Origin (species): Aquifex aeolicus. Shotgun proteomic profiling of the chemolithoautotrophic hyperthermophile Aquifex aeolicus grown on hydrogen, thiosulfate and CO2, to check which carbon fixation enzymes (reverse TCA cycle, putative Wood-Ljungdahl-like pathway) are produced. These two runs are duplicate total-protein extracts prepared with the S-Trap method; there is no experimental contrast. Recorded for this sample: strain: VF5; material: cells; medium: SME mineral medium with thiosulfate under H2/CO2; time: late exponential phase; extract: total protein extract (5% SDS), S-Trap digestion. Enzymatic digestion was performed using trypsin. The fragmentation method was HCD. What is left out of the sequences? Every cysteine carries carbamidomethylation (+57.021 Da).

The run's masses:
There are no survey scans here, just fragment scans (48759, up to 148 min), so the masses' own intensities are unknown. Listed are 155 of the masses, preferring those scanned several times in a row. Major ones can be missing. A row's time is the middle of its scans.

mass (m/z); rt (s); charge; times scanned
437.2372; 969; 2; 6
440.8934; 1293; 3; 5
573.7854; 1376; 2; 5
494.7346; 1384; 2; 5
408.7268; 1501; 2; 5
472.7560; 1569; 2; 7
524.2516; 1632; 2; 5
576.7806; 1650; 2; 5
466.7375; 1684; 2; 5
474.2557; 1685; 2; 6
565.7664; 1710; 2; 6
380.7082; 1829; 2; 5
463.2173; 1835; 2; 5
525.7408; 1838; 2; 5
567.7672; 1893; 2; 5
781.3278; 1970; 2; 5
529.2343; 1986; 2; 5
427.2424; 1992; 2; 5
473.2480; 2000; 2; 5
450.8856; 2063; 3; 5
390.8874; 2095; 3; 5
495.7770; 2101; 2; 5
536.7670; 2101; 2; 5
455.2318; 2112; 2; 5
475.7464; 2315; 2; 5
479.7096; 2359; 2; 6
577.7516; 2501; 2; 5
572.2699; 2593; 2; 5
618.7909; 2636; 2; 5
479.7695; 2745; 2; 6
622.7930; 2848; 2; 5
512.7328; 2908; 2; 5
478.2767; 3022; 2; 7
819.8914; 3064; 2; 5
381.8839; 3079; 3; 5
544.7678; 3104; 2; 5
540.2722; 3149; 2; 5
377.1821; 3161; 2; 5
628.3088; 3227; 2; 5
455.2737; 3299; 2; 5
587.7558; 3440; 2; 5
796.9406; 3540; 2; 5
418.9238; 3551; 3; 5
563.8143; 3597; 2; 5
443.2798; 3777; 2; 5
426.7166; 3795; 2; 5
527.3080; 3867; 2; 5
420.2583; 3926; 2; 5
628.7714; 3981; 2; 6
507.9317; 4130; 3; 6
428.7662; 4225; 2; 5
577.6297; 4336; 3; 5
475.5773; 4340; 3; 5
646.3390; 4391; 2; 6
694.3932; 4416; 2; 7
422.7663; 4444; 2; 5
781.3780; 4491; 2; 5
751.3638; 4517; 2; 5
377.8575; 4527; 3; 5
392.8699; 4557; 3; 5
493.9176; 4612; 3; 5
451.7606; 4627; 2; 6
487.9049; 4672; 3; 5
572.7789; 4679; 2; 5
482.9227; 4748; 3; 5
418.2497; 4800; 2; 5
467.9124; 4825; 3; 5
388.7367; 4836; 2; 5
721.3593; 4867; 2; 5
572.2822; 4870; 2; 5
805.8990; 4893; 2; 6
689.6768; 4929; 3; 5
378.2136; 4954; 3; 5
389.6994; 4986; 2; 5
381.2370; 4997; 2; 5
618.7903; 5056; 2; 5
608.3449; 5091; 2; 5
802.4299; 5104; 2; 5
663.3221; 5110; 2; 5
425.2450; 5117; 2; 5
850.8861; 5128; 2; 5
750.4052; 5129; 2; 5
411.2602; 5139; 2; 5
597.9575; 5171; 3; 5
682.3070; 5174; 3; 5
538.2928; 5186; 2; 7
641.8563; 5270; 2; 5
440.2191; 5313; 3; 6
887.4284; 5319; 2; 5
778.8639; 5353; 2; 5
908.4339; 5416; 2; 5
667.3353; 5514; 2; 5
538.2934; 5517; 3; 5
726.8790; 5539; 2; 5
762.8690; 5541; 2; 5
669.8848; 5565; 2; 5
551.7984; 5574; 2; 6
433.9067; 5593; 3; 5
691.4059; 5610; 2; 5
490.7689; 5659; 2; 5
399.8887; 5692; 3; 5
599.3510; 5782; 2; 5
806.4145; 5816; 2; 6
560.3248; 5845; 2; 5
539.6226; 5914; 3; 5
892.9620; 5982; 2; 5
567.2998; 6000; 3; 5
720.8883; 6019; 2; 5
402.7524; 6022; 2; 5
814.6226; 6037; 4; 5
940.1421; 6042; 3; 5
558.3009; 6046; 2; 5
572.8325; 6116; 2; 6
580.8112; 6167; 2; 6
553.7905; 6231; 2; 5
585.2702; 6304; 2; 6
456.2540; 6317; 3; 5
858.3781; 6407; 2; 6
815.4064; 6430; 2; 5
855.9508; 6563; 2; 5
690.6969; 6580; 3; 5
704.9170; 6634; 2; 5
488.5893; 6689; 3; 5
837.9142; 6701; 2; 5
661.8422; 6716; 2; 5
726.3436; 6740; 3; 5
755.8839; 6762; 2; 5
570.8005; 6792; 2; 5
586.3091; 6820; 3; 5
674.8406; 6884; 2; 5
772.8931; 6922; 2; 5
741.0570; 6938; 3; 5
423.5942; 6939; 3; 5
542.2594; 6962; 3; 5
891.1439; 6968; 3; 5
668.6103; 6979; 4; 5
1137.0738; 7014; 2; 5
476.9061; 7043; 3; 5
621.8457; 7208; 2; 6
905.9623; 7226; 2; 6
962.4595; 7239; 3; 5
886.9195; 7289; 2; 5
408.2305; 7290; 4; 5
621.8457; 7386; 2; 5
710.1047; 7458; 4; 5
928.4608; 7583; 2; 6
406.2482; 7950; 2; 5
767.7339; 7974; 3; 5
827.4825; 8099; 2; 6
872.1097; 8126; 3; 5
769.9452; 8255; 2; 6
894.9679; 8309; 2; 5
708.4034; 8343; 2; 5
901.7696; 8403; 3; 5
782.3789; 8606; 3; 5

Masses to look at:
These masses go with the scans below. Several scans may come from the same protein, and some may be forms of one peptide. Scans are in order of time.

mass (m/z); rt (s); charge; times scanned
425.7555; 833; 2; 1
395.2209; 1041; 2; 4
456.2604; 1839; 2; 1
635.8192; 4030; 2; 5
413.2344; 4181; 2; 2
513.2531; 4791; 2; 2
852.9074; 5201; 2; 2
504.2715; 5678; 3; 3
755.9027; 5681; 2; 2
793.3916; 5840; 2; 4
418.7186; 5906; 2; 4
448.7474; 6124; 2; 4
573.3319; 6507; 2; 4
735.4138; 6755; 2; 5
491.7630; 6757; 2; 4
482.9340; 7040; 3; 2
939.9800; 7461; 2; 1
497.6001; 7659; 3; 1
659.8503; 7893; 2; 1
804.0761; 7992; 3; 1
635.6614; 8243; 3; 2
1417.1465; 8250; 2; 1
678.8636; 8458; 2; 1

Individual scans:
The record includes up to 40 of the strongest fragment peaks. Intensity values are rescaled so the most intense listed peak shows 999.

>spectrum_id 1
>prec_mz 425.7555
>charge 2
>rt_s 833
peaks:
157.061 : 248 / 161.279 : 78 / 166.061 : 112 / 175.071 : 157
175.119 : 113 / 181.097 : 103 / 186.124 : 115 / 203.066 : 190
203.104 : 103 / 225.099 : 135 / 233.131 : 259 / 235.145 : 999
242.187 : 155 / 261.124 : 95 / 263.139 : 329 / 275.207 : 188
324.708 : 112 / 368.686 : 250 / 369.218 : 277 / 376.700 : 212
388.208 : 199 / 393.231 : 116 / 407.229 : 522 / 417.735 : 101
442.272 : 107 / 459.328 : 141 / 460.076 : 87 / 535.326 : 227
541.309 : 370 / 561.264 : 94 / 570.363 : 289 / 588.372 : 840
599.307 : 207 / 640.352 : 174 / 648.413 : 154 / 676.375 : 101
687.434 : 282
Potential peptides:
- YVEAIKK [0.99]
Assignments: 275.207 -> y2, 459.328 -> y4, 588.372 -> y5, 687.434 -> y6, 263.139 -> b2, 570.363 -> y5-H2O, 235.145 -> a2

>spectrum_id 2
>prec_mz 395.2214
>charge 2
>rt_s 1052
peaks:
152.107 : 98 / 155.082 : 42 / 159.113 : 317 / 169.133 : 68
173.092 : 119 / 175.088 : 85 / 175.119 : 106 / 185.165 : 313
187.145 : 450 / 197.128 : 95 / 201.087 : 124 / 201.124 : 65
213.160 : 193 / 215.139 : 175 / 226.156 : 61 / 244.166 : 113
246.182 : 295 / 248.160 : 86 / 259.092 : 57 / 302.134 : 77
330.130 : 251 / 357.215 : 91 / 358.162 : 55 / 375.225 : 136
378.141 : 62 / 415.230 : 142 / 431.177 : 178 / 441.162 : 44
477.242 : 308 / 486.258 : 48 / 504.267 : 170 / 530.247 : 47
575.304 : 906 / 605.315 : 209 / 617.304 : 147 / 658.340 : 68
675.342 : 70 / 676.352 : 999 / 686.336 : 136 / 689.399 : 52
Potential peptides:
- LTAEEVK [0.99]
Assignments: 246.182 -> y2, 375.225 -> y3, 504.267 -> y4, 575.304 -> y5, 676.352 -> y6, 215.139 -> b2, 357.215 -> y3-H2O, 486.258 -> y4-H2O, 658.340 -> y6-H2O, 197.128 -> b2-H2O, 187.145 -> a2, 155.082 -> int(TA-H2O), 173.092 -> int(TA), 201.087 -> int(AE), 259.092 -> int(EE), 302.134 -> int(TAE), 330.130 -> int(AEE), 358.162 -> int(EEV), 431.177 -> int(TAEE)

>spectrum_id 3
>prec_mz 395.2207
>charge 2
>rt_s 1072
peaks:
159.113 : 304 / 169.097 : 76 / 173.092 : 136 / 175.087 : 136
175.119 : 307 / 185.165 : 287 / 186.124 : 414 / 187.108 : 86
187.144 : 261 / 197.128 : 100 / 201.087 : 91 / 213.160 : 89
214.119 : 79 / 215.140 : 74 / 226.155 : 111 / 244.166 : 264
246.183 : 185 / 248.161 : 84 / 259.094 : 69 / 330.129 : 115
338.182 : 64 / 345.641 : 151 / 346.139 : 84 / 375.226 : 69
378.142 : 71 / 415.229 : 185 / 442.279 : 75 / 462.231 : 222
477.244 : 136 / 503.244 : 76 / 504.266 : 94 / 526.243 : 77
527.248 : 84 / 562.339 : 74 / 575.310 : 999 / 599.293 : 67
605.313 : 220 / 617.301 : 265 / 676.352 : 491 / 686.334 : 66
Same precursor as scan 2 and at about the same time. The peaks in common include scan 2's b2, y2, y3, y4, y5 and y6.
Potential peptides:
- LTAEEVK [0.98]
Assignments: 246.183 -> y2, 375.226 -> y3, 504.266 -> y4, 575.310 -> y5, 676.352 -> y6, 215.140 -> b2, 197.128 -> b2-H2O, 187.144 -> a2, 330.129 -> int(AEE)

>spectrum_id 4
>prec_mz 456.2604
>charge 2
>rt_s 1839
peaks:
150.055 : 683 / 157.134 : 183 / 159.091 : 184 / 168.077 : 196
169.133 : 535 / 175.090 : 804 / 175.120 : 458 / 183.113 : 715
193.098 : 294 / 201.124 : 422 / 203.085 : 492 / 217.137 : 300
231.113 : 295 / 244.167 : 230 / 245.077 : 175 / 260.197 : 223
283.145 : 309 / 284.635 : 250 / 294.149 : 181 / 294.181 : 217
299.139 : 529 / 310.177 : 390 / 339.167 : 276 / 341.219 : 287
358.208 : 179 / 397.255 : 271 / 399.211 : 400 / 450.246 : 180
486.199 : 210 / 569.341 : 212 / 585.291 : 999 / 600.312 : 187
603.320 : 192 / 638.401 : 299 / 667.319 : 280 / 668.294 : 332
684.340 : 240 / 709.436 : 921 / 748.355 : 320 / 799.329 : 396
Potential peptides:
- AMALQHLK [0.95]
Assignments: 260.197 -> y2, 397.255 -> y3, 638.401 -> y5, 709.436 -> y6, 203.085 -> b2, 175.090 -> a2, 450.246 -> int(ALQH)

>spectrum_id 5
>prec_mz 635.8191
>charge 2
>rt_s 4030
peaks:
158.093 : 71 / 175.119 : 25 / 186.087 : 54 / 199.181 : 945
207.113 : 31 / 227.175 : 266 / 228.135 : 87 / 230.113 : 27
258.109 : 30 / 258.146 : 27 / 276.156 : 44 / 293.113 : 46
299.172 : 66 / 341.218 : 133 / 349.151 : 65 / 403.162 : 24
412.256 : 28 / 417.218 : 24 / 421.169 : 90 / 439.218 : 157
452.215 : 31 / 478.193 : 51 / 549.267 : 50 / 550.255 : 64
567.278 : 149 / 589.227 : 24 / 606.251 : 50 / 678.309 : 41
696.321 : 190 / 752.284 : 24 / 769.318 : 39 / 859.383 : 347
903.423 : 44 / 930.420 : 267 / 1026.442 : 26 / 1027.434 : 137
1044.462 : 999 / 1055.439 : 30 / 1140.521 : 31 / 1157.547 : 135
Potential peptides:
- IINAYEQYEK [0.99]
Assignments: 276.156 -> y2, 439.218 -> y3, 567.278 -> y4, 696.321 -> y5, 859.383 -> y6, 930.420 -> y7, 1044.462 -> y8, 1157.547 -> y9, 227.175 -> b2, 341.218 -> b3, 412.256 -> b4, 258.146 -> y2-H2O, 549.267 -> y4-H2O, 550.255 -> y4-NH3, 678.309 -> y5-H2O, 1027.434 -> y8-NH3, 1140.521 -> y9-NH3, 199.181 -> a2, 158.093 -> int(NA-CO), 186.087 -> int(NA), 228.135 -> int(IN), 230.113 -> int(EQ-CO), 258.109 -> int(EQ), 293.113 -> int(YE), 299.172 -> int(INA), 349.151 -> int(NAY), 403.162 -> int(YEQ-H2O), 421.169 -> int(YEQ), 478.193 -> int(NAYE)

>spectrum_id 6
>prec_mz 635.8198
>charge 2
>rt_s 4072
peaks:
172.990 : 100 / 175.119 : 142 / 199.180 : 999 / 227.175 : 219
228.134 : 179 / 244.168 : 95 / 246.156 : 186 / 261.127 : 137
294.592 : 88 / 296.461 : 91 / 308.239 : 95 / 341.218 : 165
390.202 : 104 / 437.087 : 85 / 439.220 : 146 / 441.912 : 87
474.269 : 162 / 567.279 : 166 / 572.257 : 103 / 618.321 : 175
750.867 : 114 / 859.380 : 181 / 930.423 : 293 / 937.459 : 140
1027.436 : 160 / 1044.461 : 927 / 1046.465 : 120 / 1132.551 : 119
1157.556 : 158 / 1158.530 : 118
The same precursor as scan 5. Shared peaks include scan 5's b2, b3, y3, y4, y6, y7, y8 and y9.
Potential peptides:
- IINAYEQYEK [0.99]
Assignments: 439.220 -> y3, 567.279 -> y4, 859.380 -> y6, 930.423 -> y7, 1044.461 -> y8, 1157.556 -> y9, 227.175 -> b2, 341.218 -> b3, 1027.436 -> y8-NH3, 199.180 -> a2, 228.134 -> int(IN)

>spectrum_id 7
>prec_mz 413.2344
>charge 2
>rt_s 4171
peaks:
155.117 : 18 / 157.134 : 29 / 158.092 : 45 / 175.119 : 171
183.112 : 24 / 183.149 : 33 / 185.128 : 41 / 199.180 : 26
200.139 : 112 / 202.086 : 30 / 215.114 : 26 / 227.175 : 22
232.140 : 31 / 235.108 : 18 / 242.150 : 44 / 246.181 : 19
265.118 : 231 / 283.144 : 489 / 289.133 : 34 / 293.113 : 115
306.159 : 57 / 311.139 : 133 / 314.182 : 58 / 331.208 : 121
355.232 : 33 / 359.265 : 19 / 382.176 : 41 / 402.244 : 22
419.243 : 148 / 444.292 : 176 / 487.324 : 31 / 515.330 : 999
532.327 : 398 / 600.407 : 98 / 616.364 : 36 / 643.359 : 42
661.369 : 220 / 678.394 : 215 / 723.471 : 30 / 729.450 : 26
Potential peptides:
- FYAIVGR [0.99]
Assignments: 175.119 -> y1, 232.140 -> y2, 331.208 -> y3, 444.292 -> y4, 515.330 -> y5, 678.394 -> y6, 311.139 -> b2, 382.176 -> b3, 158.092 -> y1-NH3, 215.114 -> y2-NH3, 314.182 -> y3-NH3, 661.369 -> y6-NH3, 283.144 -> a2, 157.134 -> int(AI-CO), 185.128 -> int(AI), 235.108 -> int(YA)

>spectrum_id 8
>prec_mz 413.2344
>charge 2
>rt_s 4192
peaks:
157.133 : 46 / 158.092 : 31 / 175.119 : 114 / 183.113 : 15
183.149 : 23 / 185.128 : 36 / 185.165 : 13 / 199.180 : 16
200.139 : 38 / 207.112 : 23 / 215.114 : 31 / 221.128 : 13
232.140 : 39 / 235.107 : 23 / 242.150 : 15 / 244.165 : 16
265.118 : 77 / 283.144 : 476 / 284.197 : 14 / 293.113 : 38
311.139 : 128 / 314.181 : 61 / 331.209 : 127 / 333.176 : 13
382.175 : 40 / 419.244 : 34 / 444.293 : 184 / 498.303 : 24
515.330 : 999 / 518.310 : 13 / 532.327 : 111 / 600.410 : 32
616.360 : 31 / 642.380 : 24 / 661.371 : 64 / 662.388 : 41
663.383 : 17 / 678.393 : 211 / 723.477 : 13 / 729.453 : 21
The same precursor as scan 7 and at about the same time. Shared peaks include that scan's b2, b3, y1, y2, y3, y4, y5 and y6.
Potential peptides:
- FYAIVGR [0.99]
Assignments: 175.119 -> y1, 232.140 -> y2, 331.209 -> y3, 444.293 -> y4, 515.330 -> y5, 678.393 -> y6, 311.139 -> b2, 382.175 -> b3, 158.092 -> y1-NH3, 215.114 -> y2-NH3, 314.181 -> y3-NH3, 498.303 -> y5-NH3, 661.371 -> y6-NH3, 283.144 -> a2, 157.133 -> int(AI-CO), 185.128 -> int(AI), 207.112 -> int(YA-CO), 235.107 -> int(YA), 284.197 -> int(AIV)

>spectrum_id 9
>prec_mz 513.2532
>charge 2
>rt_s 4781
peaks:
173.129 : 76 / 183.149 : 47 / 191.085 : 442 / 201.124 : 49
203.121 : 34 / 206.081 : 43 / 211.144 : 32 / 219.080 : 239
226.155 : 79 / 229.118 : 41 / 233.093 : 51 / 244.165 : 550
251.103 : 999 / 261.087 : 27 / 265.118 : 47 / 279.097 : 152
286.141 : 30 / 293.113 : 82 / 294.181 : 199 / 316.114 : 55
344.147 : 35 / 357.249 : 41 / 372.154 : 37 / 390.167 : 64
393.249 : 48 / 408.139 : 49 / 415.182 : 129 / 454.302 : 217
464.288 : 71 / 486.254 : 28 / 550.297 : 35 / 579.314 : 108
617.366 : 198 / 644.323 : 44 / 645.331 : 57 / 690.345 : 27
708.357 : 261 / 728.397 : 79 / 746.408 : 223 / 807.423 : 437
Potential peptides:
- SMVEDAVFK [0.99]
Assignments: 294.181 -> y2, 393.249 -> y3, 464.288 -> y4, 579.314 -> y5, 708.357 -> y6, 807.423 -> y7, 219.080 -> b2, 690.345 -> y6-H2O, 191.085 -> a2, 286.141 -> int(DAV), 316.114 -> int(EDA), 344.147 -> int(VED), 415.182 -> int(VEDA)
Further peaks fit a co-eluting peptide: DYEYPLPK (2+), giving 244.165 -> y2, 279.097 -> b2, 357.249 -> y3, 408.139 -> b3, 454.302 -> y4, 617.366 -> y5, 746.408 -> y6

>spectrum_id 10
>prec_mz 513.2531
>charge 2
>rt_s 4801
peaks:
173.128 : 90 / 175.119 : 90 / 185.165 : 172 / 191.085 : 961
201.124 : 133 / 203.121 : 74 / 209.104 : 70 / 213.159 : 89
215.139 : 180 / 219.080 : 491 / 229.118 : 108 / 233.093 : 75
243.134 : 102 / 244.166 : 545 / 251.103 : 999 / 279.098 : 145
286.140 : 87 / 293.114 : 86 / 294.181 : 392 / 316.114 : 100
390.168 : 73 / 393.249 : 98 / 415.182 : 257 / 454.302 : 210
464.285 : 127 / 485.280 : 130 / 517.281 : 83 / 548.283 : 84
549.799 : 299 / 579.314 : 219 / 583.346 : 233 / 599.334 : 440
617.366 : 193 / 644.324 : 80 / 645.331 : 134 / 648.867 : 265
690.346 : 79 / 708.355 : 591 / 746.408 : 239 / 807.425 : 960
The same precursor as scan 9 and at about the same time. Shared peaks include scan 9's b2, y2, y3, y4, y5, y6 and y7.
Potential peptides:
- SMVEDAVFK [0.99]
Assignments: 294.181 -> y2, 393.249 -> y3, 464.285 -> y4, 579.314 -> y5, 708.355 -> y6, 807.425 -> y7, 219.080 -> b2, 690.346 -> y6-H2O, 191.085 -> a2, 201.124 -> int(VE-CO), 229.118 -> int(VE), 286.140 -> int(DAV), 316.114 -> int(EDA), 415.182 -> int(VEDA)

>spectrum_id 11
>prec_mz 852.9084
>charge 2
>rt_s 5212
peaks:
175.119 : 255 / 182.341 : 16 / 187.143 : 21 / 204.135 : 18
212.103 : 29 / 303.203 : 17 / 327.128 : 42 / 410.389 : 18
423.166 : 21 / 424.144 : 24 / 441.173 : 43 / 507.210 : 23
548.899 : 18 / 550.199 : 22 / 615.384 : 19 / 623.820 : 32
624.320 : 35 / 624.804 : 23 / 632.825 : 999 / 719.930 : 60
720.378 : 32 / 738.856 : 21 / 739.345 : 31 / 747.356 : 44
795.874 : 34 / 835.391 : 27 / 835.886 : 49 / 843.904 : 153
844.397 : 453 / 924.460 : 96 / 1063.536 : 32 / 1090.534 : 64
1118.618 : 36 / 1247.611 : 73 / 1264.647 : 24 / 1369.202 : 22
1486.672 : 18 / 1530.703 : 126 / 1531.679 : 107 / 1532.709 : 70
Potential peptides: unknown

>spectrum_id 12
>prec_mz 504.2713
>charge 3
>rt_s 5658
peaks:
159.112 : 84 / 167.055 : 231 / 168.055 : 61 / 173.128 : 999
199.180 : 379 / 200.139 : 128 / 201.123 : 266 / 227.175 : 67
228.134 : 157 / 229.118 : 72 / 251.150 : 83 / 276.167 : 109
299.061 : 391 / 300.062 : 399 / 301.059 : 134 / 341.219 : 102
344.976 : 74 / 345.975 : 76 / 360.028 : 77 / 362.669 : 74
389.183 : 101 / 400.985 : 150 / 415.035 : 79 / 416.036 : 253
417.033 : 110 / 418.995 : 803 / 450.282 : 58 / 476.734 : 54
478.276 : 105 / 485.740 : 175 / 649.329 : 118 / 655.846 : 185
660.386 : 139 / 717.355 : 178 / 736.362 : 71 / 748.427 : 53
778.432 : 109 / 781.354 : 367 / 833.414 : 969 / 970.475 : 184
Potential peptides:
- TVNLLHPSPFETR [0.99]
Assignments: 276.167 -> y2, 649.329 -> y5, 736.362 -> y6, 833.414 -> y7, 970.475 -> y8, 485.740 -> y8^2, 655.846 -> y11^2, 201.123 -> b2, 476.734 -> y8-H2O^2, 660.386 -> b6-H2O, 173.128 -> a2, 341.219 -> int(NLL), 478.276 -> int(NLLH)

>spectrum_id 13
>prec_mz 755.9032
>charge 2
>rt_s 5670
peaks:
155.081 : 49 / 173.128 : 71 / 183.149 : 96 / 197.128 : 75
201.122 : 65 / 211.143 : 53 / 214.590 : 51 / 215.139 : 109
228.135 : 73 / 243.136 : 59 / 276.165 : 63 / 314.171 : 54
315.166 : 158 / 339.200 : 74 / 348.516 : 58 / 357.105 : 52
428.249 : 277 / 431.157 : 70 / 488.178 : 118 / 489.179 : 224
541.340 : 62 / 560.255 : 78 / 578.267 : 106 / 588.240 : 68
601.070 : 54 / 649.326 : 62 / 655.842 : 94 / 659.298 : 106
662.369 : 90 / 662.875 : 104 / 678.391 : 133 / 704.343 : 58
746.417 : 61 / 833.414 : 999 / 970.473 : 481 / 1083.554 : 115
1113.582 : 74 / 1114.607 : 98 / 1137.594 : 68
Same neutral mass as scan 12, at another charge and at about the same time. Shared peaks include scan 12's b2, y2, y5, y7, y8 and y11^2.
Potential peptides:
- TVNLLHPSPFETR [0.99]
Assignments: 276.165 -> y2, 649.326 -> y5, 833.414 -> y7, 970.473 -> y8, 1083.554 -> y9, 655.842 -> y11^2, 201.122 -> b2, 315.166 -> b3, 428.249 -> b4, 541.340 -> b5, 678.391 -> b6, 173.128 -> a2, 228.135 -> int(NL), 659.298 -> int(PSPFET)

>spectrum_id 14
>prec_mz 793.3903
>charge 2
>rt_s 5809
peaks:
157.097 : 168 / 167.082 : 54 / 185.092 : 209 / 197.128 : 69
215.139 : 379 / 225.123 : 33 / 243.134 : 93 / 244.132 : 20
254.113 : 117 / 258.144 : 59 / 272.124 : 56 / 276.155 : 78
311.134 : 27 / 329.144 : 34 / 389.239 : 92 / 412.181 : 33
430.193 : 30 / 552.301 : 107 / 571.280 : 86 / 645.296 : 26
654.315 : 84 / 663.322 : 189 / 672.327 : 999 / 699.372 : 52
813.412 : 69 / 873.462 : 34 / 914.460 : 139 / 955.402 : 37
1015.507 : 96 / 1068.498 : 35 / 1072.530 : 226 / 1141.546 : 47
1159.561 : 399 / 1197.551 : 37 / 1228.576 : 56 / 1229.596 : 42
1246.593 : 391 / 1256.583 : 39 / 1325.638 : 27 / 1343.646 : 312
Potential peptides:
- ELPSSGTTNFYLEK [0.99]
Assignments: 276.155 -> y2, 389.239 -> y3, 552.301 -> y4, 699.372 -> y5, 813.412 -> y6, 914.460 -> y7, 1015.507 -> y8, 1072.530 -> y9, 1159.561 -> y10, 1246.593 -> y11, 1343.646 -> y12, 243.134 -> b2, 1197.551 -> b11, 258.144 -> y2-H2O, 1141.546 -> y10-H2O, 1228.576 -> y11-H2O, 1325.638 -> y12-H2O, 663.322 -> y12-H2O^2, 225.123 -> b2-H2O, 654.315 -> b7-H2O, 215.139 -> a2, 157.097 -> int(PS-CO), 167.082 -> int(PS-H2O), 185.092 -> int(PS), 254.113 -> int(PSS-H2O), 272.124 -> int(PSS), 329.144 -> int(PSSG), 430.193 -> int(PSSGT)

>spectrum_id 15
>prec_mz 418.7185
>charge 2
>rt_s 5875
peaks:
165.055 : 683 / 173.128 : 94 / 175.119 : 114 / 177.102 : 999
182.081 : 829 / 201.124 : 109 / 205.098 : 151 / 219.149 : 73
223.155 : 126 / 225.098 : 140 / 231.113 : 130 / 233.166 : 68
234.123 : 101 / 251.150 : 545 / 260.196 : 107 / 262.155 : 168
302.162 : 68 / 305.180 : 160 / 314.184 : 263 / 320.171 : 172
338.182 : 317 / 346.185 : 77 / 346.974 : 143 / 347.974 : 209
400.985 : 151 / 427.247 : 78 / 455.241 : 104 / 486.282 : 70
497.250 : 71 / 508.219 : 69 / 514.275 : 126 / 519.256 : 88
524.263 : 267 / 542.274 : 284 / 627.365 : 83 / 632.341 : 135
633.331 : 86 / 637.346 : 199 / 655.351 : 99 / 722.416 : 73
Potential peptides:
- GFLHSLY [0.98]
Assignments: 182.081 -> y1, 519.256 -> y4, 632.341 -> y5, 205.098 -> b2, 455.241 -> b4, 542.274 -> b5, 655.351 -> b6, 524.263 -> b5-H2O, 637.346 -> b6-H2O, 177.102 -> a2, 427.247 -> a4, 514.275 -> a5, 627.365 -> a6, 173.128 -> int(SL-CO), 201.124 -> int(SL), 223.155 -> int(LH-CO), 225.098 -> int(HS), 251.150 -> int(LH), 320.171 -> int(LHS-H2O), 338.182 -> int(LHS)

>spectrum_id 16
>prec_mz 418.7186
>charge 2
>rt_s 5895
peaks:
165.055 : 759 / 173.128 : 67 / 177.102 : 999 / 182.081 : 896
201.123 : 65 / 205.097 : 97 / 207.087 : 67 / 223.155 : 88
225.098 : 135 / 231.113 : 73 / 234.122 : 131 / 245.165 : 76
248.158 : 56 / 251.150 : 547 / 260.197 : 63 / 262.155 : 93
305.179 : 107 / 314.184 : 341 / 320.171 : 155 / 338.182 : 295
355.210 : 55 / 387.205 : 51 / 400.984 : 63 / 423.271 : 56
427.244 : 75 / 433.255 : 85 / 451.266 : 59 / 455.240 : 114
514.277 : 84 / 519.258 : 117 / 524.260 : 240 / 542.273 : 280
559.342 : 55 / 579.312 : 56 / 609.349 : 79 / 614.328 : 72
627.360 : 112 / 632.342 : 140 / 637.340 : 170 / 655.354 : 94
Same precursor as scan 15 and at about the same time. Shared peaks include scan 15's b2, b4, b5, b6, y1, y4 and y5.
Potential peptides:
- GFLHSLY [0.98]
Assignments: 182.081 -> y1, 519.258 -> y4, 632.342 -> y5, 205.097 -> b2, 455.240 -> b4, 542.273 -> b5, 655.354 -> b6, 614.328 -> y5-H2O, 524.260 -> b5-H2O, 637.340 -> b6-H2O, 177.102 -> a2, 427.244 -> a4, 514.277 -> a5, 627.360 -> a6, 173.128 -> int(SL-CO), 201.123 -> int(SL), 207.087 -> int(HS-H2O), 223.155 -> int(LH-CO), 225.098 -> int(HS), 251.150 -> int(LH), 320.171 -> int(LHS-H2O), 338.182 -> int(LHS), 451.266 -> int(LHSL)

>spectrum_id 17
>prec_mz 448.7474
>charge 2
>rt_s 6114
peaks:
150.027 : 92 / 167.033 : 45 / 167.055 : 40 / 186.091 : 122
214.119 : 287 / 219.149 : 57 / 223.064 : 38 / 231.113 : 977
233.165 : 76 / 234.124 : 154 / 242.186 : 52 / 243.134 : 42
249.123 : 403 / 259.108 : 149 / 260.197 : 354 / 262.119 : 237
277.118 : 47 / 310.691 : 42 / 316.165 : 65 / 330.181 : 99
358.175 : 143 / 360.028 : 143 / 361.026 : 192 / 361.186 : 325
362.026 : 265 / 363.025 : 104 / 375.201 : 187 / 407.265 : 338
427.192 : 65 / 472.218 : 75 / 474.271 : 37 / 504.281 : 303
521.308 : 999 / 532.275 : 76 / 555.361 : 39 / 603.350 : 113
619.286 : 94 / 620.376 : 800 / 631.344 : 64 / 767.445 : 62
Potential peptides:
- EFVNFLK [0.99]
Assignments: 260.197 -> y2, 407.265 -> y3, 521.308 -> y4, 620.376 -> y5, 310.691 -> y5^2, 767.445 -> y6, 277.118 -> b2, 242.186 -> y2-H2O, 504.281 -> y4-NH3, 603.350 -> y5-NH3, 259.108 -> b2-H2O, 358.175 -> b3-H2O, 472.218 -> b4-H2O, 619.286 -> b5-H2O, 249.123 -> a2, 214.119 -> int(VN), 234.124 -> int(NF-CO), 262.119 -> int(NF), 361.186 -> int(FVN), 375.201 -> int(NFL), 474.271 -> int(VNFL)

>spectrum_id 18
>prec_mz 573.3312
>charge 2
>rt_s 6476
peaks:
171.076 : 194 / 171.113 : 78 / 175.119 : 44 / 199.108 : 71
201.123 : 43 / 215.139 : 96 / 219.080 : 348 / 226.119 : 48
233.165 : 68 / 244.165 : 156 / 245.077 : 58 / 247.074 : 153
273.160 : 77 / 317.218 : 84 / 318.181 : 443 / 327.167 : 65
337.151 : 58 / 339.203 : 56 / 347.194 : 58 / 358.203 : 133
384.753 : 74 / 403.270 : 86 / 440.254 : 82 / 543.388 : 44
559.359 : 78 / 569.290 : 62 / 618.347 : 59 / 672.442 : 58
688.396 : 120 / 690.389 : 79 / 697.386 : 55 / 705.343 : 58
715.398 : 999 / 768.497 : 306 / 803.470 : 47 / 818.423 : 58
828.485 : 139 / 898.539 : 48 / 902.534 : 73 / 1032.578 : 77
Potential peptides:
- LGFLPGTIAEK [0.99]
Assignments: 347.194 -> y3, 618.347 -> y6, 715.398 -> y7, 358.203 -> y7^2, 828.485 -> y8, 1032.578 -> y10, 171.113 -> b2, 318.181 -> b3, 697.386 -> y7-H2O, 215.139 -> int(TI), 440.254 -> int(PGTIA), 569.290 -> int(PGTIAE)

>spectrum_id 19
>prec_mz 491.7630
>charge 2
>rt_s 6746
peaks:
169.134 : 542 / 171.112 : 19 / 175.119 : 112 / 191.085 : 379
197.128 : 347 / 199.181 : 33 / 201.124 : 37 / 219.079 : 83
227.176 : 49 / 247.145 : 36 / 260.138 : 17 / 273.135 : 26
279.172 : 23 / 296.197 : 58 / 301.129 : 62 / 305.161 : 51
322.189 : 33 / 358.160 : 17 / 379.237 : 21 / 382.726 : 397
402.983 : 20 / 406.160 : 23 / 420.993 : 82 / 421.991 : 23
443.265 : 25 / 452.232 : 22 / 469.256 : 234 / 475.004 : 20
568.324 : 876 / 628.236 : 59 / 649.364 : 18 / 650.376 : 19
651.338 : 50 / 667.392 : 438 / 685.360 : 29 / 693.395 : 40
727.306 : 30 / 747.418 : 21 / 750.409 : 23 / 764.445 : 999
Potential peptides:
- SMPVVFFR [0.99]
Assignments: 175.119 -> y1, 322.189 -> y2, 469.256 -> y3, 568.324 -> y4, 667.392 -> y5, 764.445 -> y6, 382.726 -> y6^2, 219.079 -> b2, 305.161 -> y2-NH3, 452.232 -> y3-NH3, 747.418 -> y6-NH3, 191.085 -> a2, 169.134 -> int(PV-CO), 197.128 -> int(PV), 247.145 -> int(VF), 296.197 -> int(PVV), 443.265 -> int(PVVF)

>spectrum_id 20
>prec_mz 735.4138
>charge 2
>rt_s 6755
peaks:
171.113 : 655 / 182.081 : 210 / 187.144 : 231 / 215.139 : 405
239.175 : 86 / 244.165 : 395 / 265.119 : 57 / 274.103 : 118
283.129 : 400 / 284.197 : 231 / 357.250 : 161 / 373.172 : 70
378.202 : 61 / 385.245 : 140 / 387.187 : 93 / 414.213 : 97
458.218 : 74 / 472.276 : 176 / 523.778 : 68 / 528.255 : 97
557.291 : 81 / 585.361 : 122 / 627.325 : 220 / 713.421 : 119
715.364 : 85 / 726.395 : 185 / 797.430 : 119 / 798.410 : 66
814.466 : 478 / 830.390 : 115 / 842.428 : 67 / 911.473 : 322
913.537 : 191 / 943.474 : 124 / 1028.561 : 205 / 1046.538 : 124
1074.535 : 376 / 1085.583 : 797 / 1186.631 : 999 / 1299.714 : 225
Potential peptides:
- AVITGDVTQIDLPK [0.99]
Assignments: 244.165 -> y2, 357.250 -> y3, 472.276 -> y4, 585.361 -> y5, 713.421 -> y6, 814.466 -> y7, 913.537 -> y8, 1028.561 -> y9, 1085.583 -> y10, 1186.631 -> y11, 1299.714 -> y12, 171.113 -> b2, 284.197 -> b3, 385.245 -> b4, 557.291 -> b6, 187.144 -> int(IT-CO), 215.139 -> int(IT), 274.103 -> int(TGD), 373.172 -> int(TGDV), 387.187 -> int(ITGD)

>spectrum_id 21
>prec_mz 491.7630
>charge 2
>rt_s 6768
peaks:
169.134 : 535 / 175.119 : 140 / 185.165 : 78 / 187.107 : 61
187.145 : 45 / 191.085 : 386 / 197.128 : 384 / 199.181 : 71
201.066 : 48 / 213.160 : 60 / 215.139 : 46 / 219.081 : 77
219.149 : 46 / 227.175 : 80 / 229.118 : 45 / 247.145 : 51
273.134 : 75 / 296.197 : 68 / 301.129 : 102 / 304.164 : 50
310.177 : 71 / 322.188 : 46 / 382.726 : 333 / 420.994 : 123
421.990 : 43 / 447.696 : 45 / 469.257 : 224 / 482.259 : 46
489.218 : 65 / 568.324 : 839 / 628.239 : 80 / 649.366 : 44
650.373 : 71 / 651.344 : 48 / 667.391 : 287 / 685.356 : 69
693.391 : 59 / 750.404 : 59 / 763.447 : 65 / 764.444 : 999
The same precursor as scan 19 and at about the same time. Shared peaks include that scan's b2, y1, y2, y3, y4, y5, y6 and y6^2.
Potential peptides:
- SMPVVFFR [0.99]
Assignments: 175.119 -> y1, 322.188 -> y2, 469.257 -> y3, 568.324 -> y4, 667.391 -> y5, 764.444 -> y6, 382.726 -> y6^2, 219.081 -> b2, 650.373 -> y5-NH3, 191.085 -> a2, 169.134 -> int(PV-CO), 197.128 -> int(PV), 219.149 -> int(VF-CO), 247.145 -> int(VF), 296.197 -> int(PVV)

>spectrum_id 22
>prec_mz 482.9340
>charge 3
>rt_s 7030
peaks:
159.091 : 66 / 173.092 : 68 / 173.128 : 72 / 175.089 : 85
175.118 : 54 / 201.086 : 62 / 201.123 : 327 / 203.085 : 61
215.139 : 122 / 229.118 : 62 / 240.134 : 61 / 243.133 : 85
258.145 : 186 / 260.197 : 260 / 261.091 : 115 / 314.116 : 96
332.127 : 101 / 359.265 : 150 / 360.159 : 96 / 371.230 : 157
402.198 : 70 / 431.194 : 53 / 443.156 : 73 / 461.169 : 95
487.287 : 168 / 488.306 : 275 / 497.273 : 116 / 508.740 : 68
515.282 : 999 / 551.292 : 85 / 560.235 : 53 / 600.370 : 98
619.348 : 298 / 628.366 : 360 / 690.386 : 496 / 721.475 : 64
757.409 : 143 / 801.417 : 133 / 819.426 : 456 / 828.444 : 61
Potential peptides:
- KESGLIEAMEVLK [0.99]
Assignments: 260.197 -> y2, 359.265 -> y3, 488.306 -> y4, 619.348 -> y5, 690.386 -> y6, 819.426 -> y7, 258.145 -> b2, 173.092 -> b3^2, 402.198 -> b4, 515.282 -> b5, 628.366 -> b6, 757.409 -> b7, 828.444 -> b8, 801.417 -> y7-H2O, 240.134 -> b2-H2O, 497.273 -> b5-H2O, 487.287 -> a5, 600.370 -> a6, 175.089 -> int(AM-CO), 201.086 -> int(EA), 201.123 -> int(EV-CO), 203.085 -> int(AM), 215.139 -> int(IE-CO), 229.118 -> int(EV), 243.133 -> int(IE), 261.091 -> int(ME), 314.116 -> int(EAM-H2O), 332.127 -> int(EAM), 360.159 -> int(MEV), 371.230 -> int(SGLI), 431.194 -> int(AMEV), 461.169 -> int(EAME)

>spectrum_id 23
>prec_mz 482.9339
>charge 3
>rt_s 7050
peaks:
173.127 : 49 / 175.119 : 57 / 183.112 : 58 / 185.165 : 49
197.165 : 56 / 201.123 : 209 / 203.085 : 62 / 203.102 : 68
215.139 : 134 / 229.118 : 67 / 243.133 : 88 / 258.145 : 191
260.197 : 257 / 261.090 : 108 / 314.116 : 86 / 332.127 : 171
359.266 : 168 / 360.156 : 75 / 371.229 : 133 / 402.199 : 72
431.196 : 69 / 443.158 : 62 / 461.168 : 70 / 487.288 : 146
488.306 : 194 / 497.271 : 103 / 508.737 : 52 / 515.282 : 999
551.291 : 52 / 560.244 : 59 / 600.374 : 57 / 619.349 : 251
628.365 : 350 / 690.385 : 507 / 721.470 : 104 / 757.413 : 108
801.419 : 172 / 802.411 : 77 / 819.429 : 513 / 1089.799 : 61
The same precursor as scan 22 and at about the same time. The peaks in common include scan 22's b6, b7, y2, y3, y4, y5, y6 and y7.
Potential peptides:
- KESGLIEAMEVLK [0.99]
Assignments: 260.197 -> y2, 359.266 -> y3, 488.306 -> y4, 619.349 -> y5, 690.385 -> y6, 819.429 -> y7, 258.145 -> b2, 402.199 -> b4, 515.282 -> b5, 628.365 -> b6, 757.413 -> b7, 801.419 -> y7-H2O, 802.411 -> y7-NH3, 497.271 -> b5-H2O, 487.288 -> a5, 600.374 -> a6, 201.123 -> int(EV-CO), 203.085 -> int(AM), 215.139 -> int(IE-CO), 229.118 -> int(EV), 243.133 -> int(IE), 261.090 -> int(ME), 314.116 -> int(EAM-H2O), 332.127 -> int(EAM), 360.156 -> int(MEV), 371.229 -> int(SGLI), 431.196 -> int(AMEV), 461.168 -> int(EAME)

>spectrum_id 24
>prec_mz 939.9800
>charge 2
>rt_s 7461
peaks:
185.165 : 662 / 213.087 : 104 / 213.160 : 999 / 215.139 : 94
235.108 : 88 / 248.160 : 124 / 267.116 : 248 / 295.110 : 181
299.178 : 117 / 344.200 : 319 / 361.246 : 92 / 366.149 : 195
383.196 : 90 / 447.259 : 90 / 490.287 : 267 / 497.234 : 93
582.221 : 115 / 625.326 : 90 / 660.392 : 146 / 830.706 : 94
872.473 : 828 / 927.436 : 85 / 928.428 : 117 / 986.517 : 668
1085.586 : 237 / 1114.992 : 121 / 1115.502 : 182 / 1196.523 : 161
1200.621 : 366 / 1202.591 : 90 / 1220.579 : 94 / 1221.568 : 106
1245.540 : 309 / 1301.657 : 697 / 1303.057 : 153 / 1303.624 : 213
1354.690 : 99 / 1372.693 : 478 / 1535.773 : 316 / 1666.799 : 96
Potential peptides:
- LVMYATDVNPDAVELTK [0.99]
Assignments: 248.160 -> y2, 361.246 -> y3, 490.287 -> y4, 660.392 -> y6, 872.473 -> y8, 986.517 -> y9, 1085.586 -> y10, 1200.621 -> y11, 1301.657 -> y12, 1372.693 -> y13, 1666.799 -> y15, 213.160 -> b2, 344.200 -> b3, 1354.690 -> y13-H2O, 185.165 -> a2, 213.087 -> int(PD), 215.139 -> int(LT), 235.108 -> int(YA), 267.116 -> int(MY-CO), 295.110 -> int(MY), 366.149 -> int(MYA)

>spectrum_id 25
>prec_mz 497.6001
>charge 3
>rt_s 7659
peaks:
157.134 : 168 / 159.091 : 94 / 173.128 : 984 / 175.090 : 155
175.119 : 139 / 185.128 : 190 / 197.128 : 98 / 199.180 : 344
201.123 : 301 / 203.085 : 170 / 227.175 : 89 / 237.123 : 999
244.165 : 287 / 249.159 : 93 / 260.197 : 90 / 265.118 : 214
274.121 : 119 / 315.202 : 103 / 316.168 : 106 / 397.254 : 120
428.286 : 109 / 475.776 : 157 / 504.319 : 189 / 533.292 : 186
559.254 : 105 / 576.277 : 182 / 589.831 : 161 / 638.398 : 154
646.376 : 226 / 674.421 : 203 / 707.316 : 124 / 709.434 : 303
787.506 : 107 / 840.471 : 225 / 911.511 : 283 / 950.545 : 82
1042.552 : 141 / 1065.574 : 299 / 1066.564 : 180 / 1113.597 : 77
Compared with scan 4, this peptide measures about 579.27 Da heavier. The peaks in common include scan 4's y2, y3, y5 and y6.
Potential peptides:
- TYLAMAMALQHLK [0.99]
Assignments: 260.197 -> y2, 397.254 -> y3, 638.398 -> y5, 709.434 -> y6, 840.471 -> y7, 911.511 -> y8, 1042.552 -> y9, 1113.597 -> y10, 265.118 -> b2, 237.123 -> a2, 274.121 -> int(AMA), 316.168 -> int(LAM)

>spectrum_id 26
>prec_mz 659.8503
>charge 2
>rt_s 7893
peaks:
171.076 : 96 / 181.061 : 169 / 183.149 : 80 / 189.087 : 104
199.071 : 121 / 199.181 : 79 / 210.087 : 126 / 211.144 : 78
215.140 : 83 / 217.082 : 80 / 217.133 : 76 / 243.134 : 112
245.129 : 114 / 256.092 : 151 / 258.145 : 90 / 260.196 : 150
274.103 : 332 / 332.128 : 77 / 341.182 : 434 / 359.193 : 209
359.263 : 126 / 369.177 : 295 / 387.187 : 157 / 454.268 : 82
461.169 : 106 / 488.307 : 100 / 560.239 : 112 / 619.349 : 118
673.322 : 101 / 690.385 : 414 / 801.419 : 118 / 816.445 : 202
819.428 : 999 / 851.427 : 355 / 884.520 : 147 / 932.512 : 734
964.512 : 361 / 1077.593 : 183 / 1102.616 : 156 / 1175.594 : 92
Against scan 23, the neutral mass is about 128.09 Da lighter. The peaks in common include that scan's y2, y3, y4, y5, y6 and y7. Moved by the same mass: scan 23's b4 to 274.103 (b3 here), b5 to 387.187 (b4 here).
Potential peptides:
- ESGLIEAMEVLK [0.99]
Assignments: 260.196 -> y2, 359.263 -> y3, 488.307 -> y4, 619.349 -> y5, 690.385 -> y6, 819.428 -> y7, 932.512 -> y8, 1102.616 -> y10, 217.082 -> b2, 274.103 -> b3, 387.187 -> b4, 801.419 -> y7-H2O, 199.071 -> b2-H2O, 256.092 -> b3-H2O, 369.177 -> b4-H2O, 189.087 -> a2, 359.193 -> a4, 215.140 -> int(IE-CO), 243.134 -> int(IE), 258.145 -> int(SGL), 332.128 -> int(EAM), 461.169 -> int(EAME)

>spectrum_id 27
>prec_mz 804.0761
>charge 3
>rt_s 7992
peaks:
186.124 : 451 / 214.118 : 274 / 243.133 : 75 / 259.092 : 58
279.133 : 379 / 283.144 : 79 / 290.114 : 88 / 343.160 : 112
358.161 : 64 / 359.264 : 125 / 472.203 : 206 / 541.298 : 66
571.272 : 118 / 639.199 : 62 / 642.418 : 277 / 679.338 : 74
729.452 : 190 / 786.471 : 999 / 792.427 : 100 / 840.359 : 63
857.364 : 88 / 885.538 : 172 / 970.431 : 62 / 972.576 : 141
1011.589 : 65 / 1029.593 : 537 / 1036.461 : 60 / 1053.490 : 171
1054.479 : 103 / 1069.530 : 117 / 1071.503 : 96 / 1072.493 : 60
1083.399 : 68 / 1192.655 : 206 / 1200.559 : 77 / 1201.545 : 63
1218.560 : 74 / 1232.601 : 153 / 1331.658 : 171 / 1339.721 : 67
Potential peptides:
- NVEEVGNDLTFYGSVGSPSVLVK [0.99]
Assignments: 359.264 -> y3, 642.418 -> y6, 729.452 -> y7, 786.471 -> y8, 885.538 -> y9, 972.576 -> y10, 1029.593 -> y11, 1192.655 -> y12, 1339.721 -> y13, 214.118 -> b2, 343.160 -> b3, 472.203 -> b4, 571.272 -> b5, 857.364 -> b8, 1071.503 -> b10, 1218.560 -> b11, 1011.589 -> y11-H2O, 1053.490 -> b10-H2O, 1200.559 -> b11-H2O, 1201.545 -> b11-NH3, 186.124 -> a2, 259.092 -> int(EE), 358.161 -> int(VEE)

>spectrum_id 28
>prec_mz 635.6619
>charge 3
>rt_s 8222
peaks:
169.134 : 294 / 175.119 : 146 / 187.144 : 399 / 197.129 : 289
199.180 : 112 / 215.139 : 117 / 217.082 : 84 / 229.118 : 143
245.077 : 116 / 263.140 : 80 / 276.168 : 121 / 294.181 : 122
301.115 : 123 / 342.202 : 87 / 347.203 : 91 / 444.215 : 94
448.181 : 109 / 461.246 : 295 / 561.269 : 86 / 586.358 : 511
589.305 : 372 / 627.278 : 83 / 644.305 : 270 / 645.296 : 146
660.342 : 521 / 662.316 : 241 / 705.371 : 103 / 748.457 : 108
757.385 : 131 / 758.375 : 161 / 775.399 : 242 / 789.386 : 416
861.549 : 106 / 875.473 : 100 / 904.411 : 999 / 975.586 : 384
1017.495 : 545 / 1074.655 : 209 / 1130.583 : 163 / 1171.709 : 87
Potential peptides:
- TLNDAFIILDEAQNATR [0.99]
Assignments: 175.119 -> y1, 276.168 -> y2, 347.203 -> y3, 461.246 -> y4, 589.305 -> y5, 660.342 -> y6, 789.386 -> y7, 904.411 -> y8, 1017.495 -> y9, 1130.583 -> y10, 215.139 -> b2, 662.316 -> b6, 775.399 -> b7, 197.129 -> b2-H2O, 644.305 -> b6-H2O, 757.385 -> b7-H2O, 758.375 -> b7-NH3, 187.144 -> a2, 217.082 -> int(DE-CO), 229.118 -> int(LD), 245.077 -> int(DE), 301.115 -> int(NDA), 342.202 -> int(ILD), 448.181 -> int(NDAF)
Further peaks fit a co-eluting peptide: VPVNLEVLLFK (2+), giving 294.181 -> y2, 748.457 -> y6, 861.549 -> y7, 975.586 -> y8, 1074.655 -> y9, 1171.709 -> y10

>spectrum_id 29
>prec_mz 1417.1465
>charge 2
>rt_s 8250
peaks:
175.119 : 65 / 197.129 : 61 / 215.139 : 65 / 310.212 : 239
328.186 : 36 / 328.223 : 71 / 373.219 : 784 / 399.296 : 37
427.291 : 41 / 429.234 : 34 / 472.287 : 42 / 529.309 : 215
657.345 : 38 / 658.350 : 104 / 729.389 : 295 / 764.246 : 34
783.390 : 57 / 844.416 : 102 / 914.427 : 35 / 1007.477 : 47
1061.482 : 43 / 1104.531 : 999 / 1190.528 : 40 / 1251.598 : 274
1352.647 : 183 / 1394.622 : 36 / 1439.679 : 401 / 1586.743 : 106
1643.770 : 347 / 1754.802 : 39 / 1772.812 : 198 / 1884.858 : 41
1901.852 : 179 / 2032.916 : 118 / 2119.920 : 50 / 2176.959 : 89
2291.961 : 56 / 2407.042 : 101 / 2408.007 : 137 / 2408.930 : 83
Potential peptides:
- ITLVDDGSMEEGFSTFPYDAEGVPTR [0.99]
Assignments: 175.119 -> y1, 373.219 -> y3, 472.287 -> y4, 529.309 -> y5, 658.350 -> y6, 729.389 -> y7, 844.416 -> y8, 1007.477 -> y9, 1104.531 -> y10, 1251.598 -> y11, 1352.647 -> y12, 1439.679 -> y13, 1586.743 -> y14, 1643.770 -> y15, 1772.812 -> y16, 1901.852 -> y17, 2119.920 -> y19, 2176.959 -> y20, 2291.961 -> y21, 215.139 -> b2, 328.223 -> b3, 427.291 -> b4, 657.345 -> b6, 1061.482 -> b10, 1190.528 -> b11, 1394.622 -> b13, 1754.802 -> y16-H2O, 197.129 -> b2-H2O, 310.212 -> b3-H2O, 783.390 -> b8-H2O, 914.427 -> b9-H2O, 399.296 -> a4, 328.186 -> int(LVD), 429.234 -> int(TLVD)

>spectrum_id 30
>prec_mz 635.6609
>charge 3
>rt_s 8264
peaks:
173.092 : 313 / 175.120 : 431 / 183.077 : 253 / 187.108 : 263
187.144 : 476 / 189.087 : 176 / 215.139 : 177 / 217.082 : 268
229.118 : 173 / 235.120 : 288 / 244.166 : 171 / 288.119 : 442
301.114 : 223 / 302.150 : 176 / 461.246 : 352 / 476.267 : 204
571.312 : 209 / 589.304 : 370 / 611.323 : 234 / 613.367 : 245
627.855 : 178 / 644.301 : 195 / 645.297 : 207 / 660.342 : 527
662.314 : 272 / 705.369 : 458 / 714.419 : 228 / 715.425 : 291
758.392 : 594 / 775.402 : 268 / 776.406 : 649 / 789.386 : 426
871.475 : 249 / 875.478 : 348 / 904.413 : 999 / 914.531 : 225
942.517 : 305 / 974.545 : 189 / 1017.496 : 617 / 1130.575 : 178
Same precursor as scan 28. Shared peaks include that scan's y1, y4, y5, y6, y7, y8, y9 and y10.
Potential peptides:
- TLNDAFIILDEAQNATR [0.99]
Assignments: 175.120 -> y1, 461.246 -> y4, 589.304 -> y5, 660.342 -> y6, 789.386 -> y7, 904.413 -> y8, 1017.496 -> y9, 1130.575 -> y10, 215.139 -> b2, 662.314 -> b6, 775.402 -> b7, 644.301 -> b6-H2O, 187.144 -> a2, 173.092 -> int(AT), 229.118 -> int(LD), 301.114 -> int(NDA)
Further peaks fit a co-eluting peptide: SESYLANPAVVAASAIMGR (3+), giving 217.082 -> b2, 476.267 -> y4, 705.369 -> y7, 776.406 -> y8, 875.478 -> y9, 974.545 -> y10

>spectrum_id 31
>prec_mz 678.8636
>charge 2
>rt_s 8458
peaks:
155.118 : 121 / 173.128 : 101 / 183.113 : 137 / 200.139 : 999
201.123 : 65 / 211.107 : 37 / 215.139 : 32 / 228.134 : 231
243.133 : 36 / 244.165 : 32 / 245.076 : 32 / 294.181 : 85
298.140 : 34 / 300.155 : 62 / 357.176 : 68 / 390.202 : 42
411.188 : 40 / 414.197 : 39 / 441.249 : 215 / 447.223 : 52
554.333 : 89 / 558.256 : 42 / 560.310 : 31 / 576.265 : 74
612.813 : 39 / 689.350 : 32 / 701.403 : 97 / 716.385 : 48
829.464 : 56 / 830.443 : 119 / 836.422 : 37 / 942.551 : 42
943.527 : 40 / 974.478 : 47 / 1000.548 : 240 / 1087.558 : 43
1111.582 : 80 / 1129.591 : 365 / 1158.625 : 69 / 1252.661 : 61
Potential peptides:
- NIEGIEFIFFK [0.99]
Assignments: 294.181 -> y2, 441.249 -> y3, 554.333 -> y4, 701.403 -> y5, 830.443 -> y6, 943.527 -> y7, 1000.548 -> y8, 1129.591 -> y9, 228.134 -> b2, 357.176 -> b3, 414.197 -> b4, 1111.582 -> y9-H2O, 211.107 -> b2-NH3, 200.139 -> a2, 215.139 -> int(IE-CO), 243.133 -> int(IE), 300.155 -> int(IEG), 390.202 -> int(IEF), 447.223 -> int(GIEF)

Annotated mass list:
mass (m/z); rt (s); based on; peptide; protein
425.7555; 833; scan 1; YVEAIKK; phoH
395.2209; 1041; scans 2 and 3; LTAEEVK; phoH
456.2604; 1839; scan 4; AMALQHLK; phoH
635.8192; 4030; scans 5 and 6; IINAYEQYEK; phoH
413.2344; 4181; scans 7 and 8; FYAIVGR; phoH
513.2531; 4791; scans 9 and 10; SMVEDAVFK; pmbA
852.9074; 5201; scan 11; unknown; -
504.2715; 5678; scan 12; TVNLLHPSPFETR; pmbA
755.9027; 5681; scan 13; TVNLLHPSPFETR; pmbA
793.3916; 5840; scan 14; ELPSSGTTNFYLEK; pmbA
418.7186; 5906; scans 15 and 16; GFLHSLY; pmbA
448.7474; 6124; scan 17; EFVNFLK; phoH
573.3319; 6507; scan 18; LGFLPGTIAEK; phoH
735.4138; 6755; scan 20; AVITGDVTQIDLPK; phoH
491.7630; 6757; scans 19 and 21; SMPVVFFR; pmbA
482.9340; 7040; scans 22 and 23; KESGLIEAMEVLK; phoH
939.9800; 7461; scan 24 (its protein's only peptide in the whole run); LVMYATDVNPDAVELTK; prmC (rests on one peptide)
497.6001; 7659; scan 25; TYLAMAMALQHLK; phoH
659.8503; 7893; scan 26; ESGLIEAMEVLK; phoH
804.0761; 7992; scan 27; NVEEVGNDLTFYGSVGSPSVLVK; pmbA
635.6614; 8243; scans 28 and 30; TLNDAFIILDEAQNATR; phoH
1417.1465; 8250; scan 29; ITLVDDGSMEEGFSTFPYDAEGVPTR; pmbA
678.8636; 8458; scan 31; NIEGIEFIFFK; phoH

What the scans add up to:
- Scans 1, 2, 3, 4, 5, 6, 7, 8, 17, 18, 20, 22, 23, 25, 26, 28, 30 and 31: 13 peptides of PhoH-like protein (phoH, O67366). These scans cover residues 19-25, 59-65, 76-82, 132-138, 153-165, 185-195, 237-253, 269-282, 284-307 and 320-329 of its 348 residues.
- Scans 9, 10, 12, 13, 14, 15, 16, 19, 21, 27 and 29: 7 peptides of Peptide maturation (pmbA, O67719). These scans cover residues 201-230, 269-294, 306-312, 332-345 and 412-434 of its 441 residues.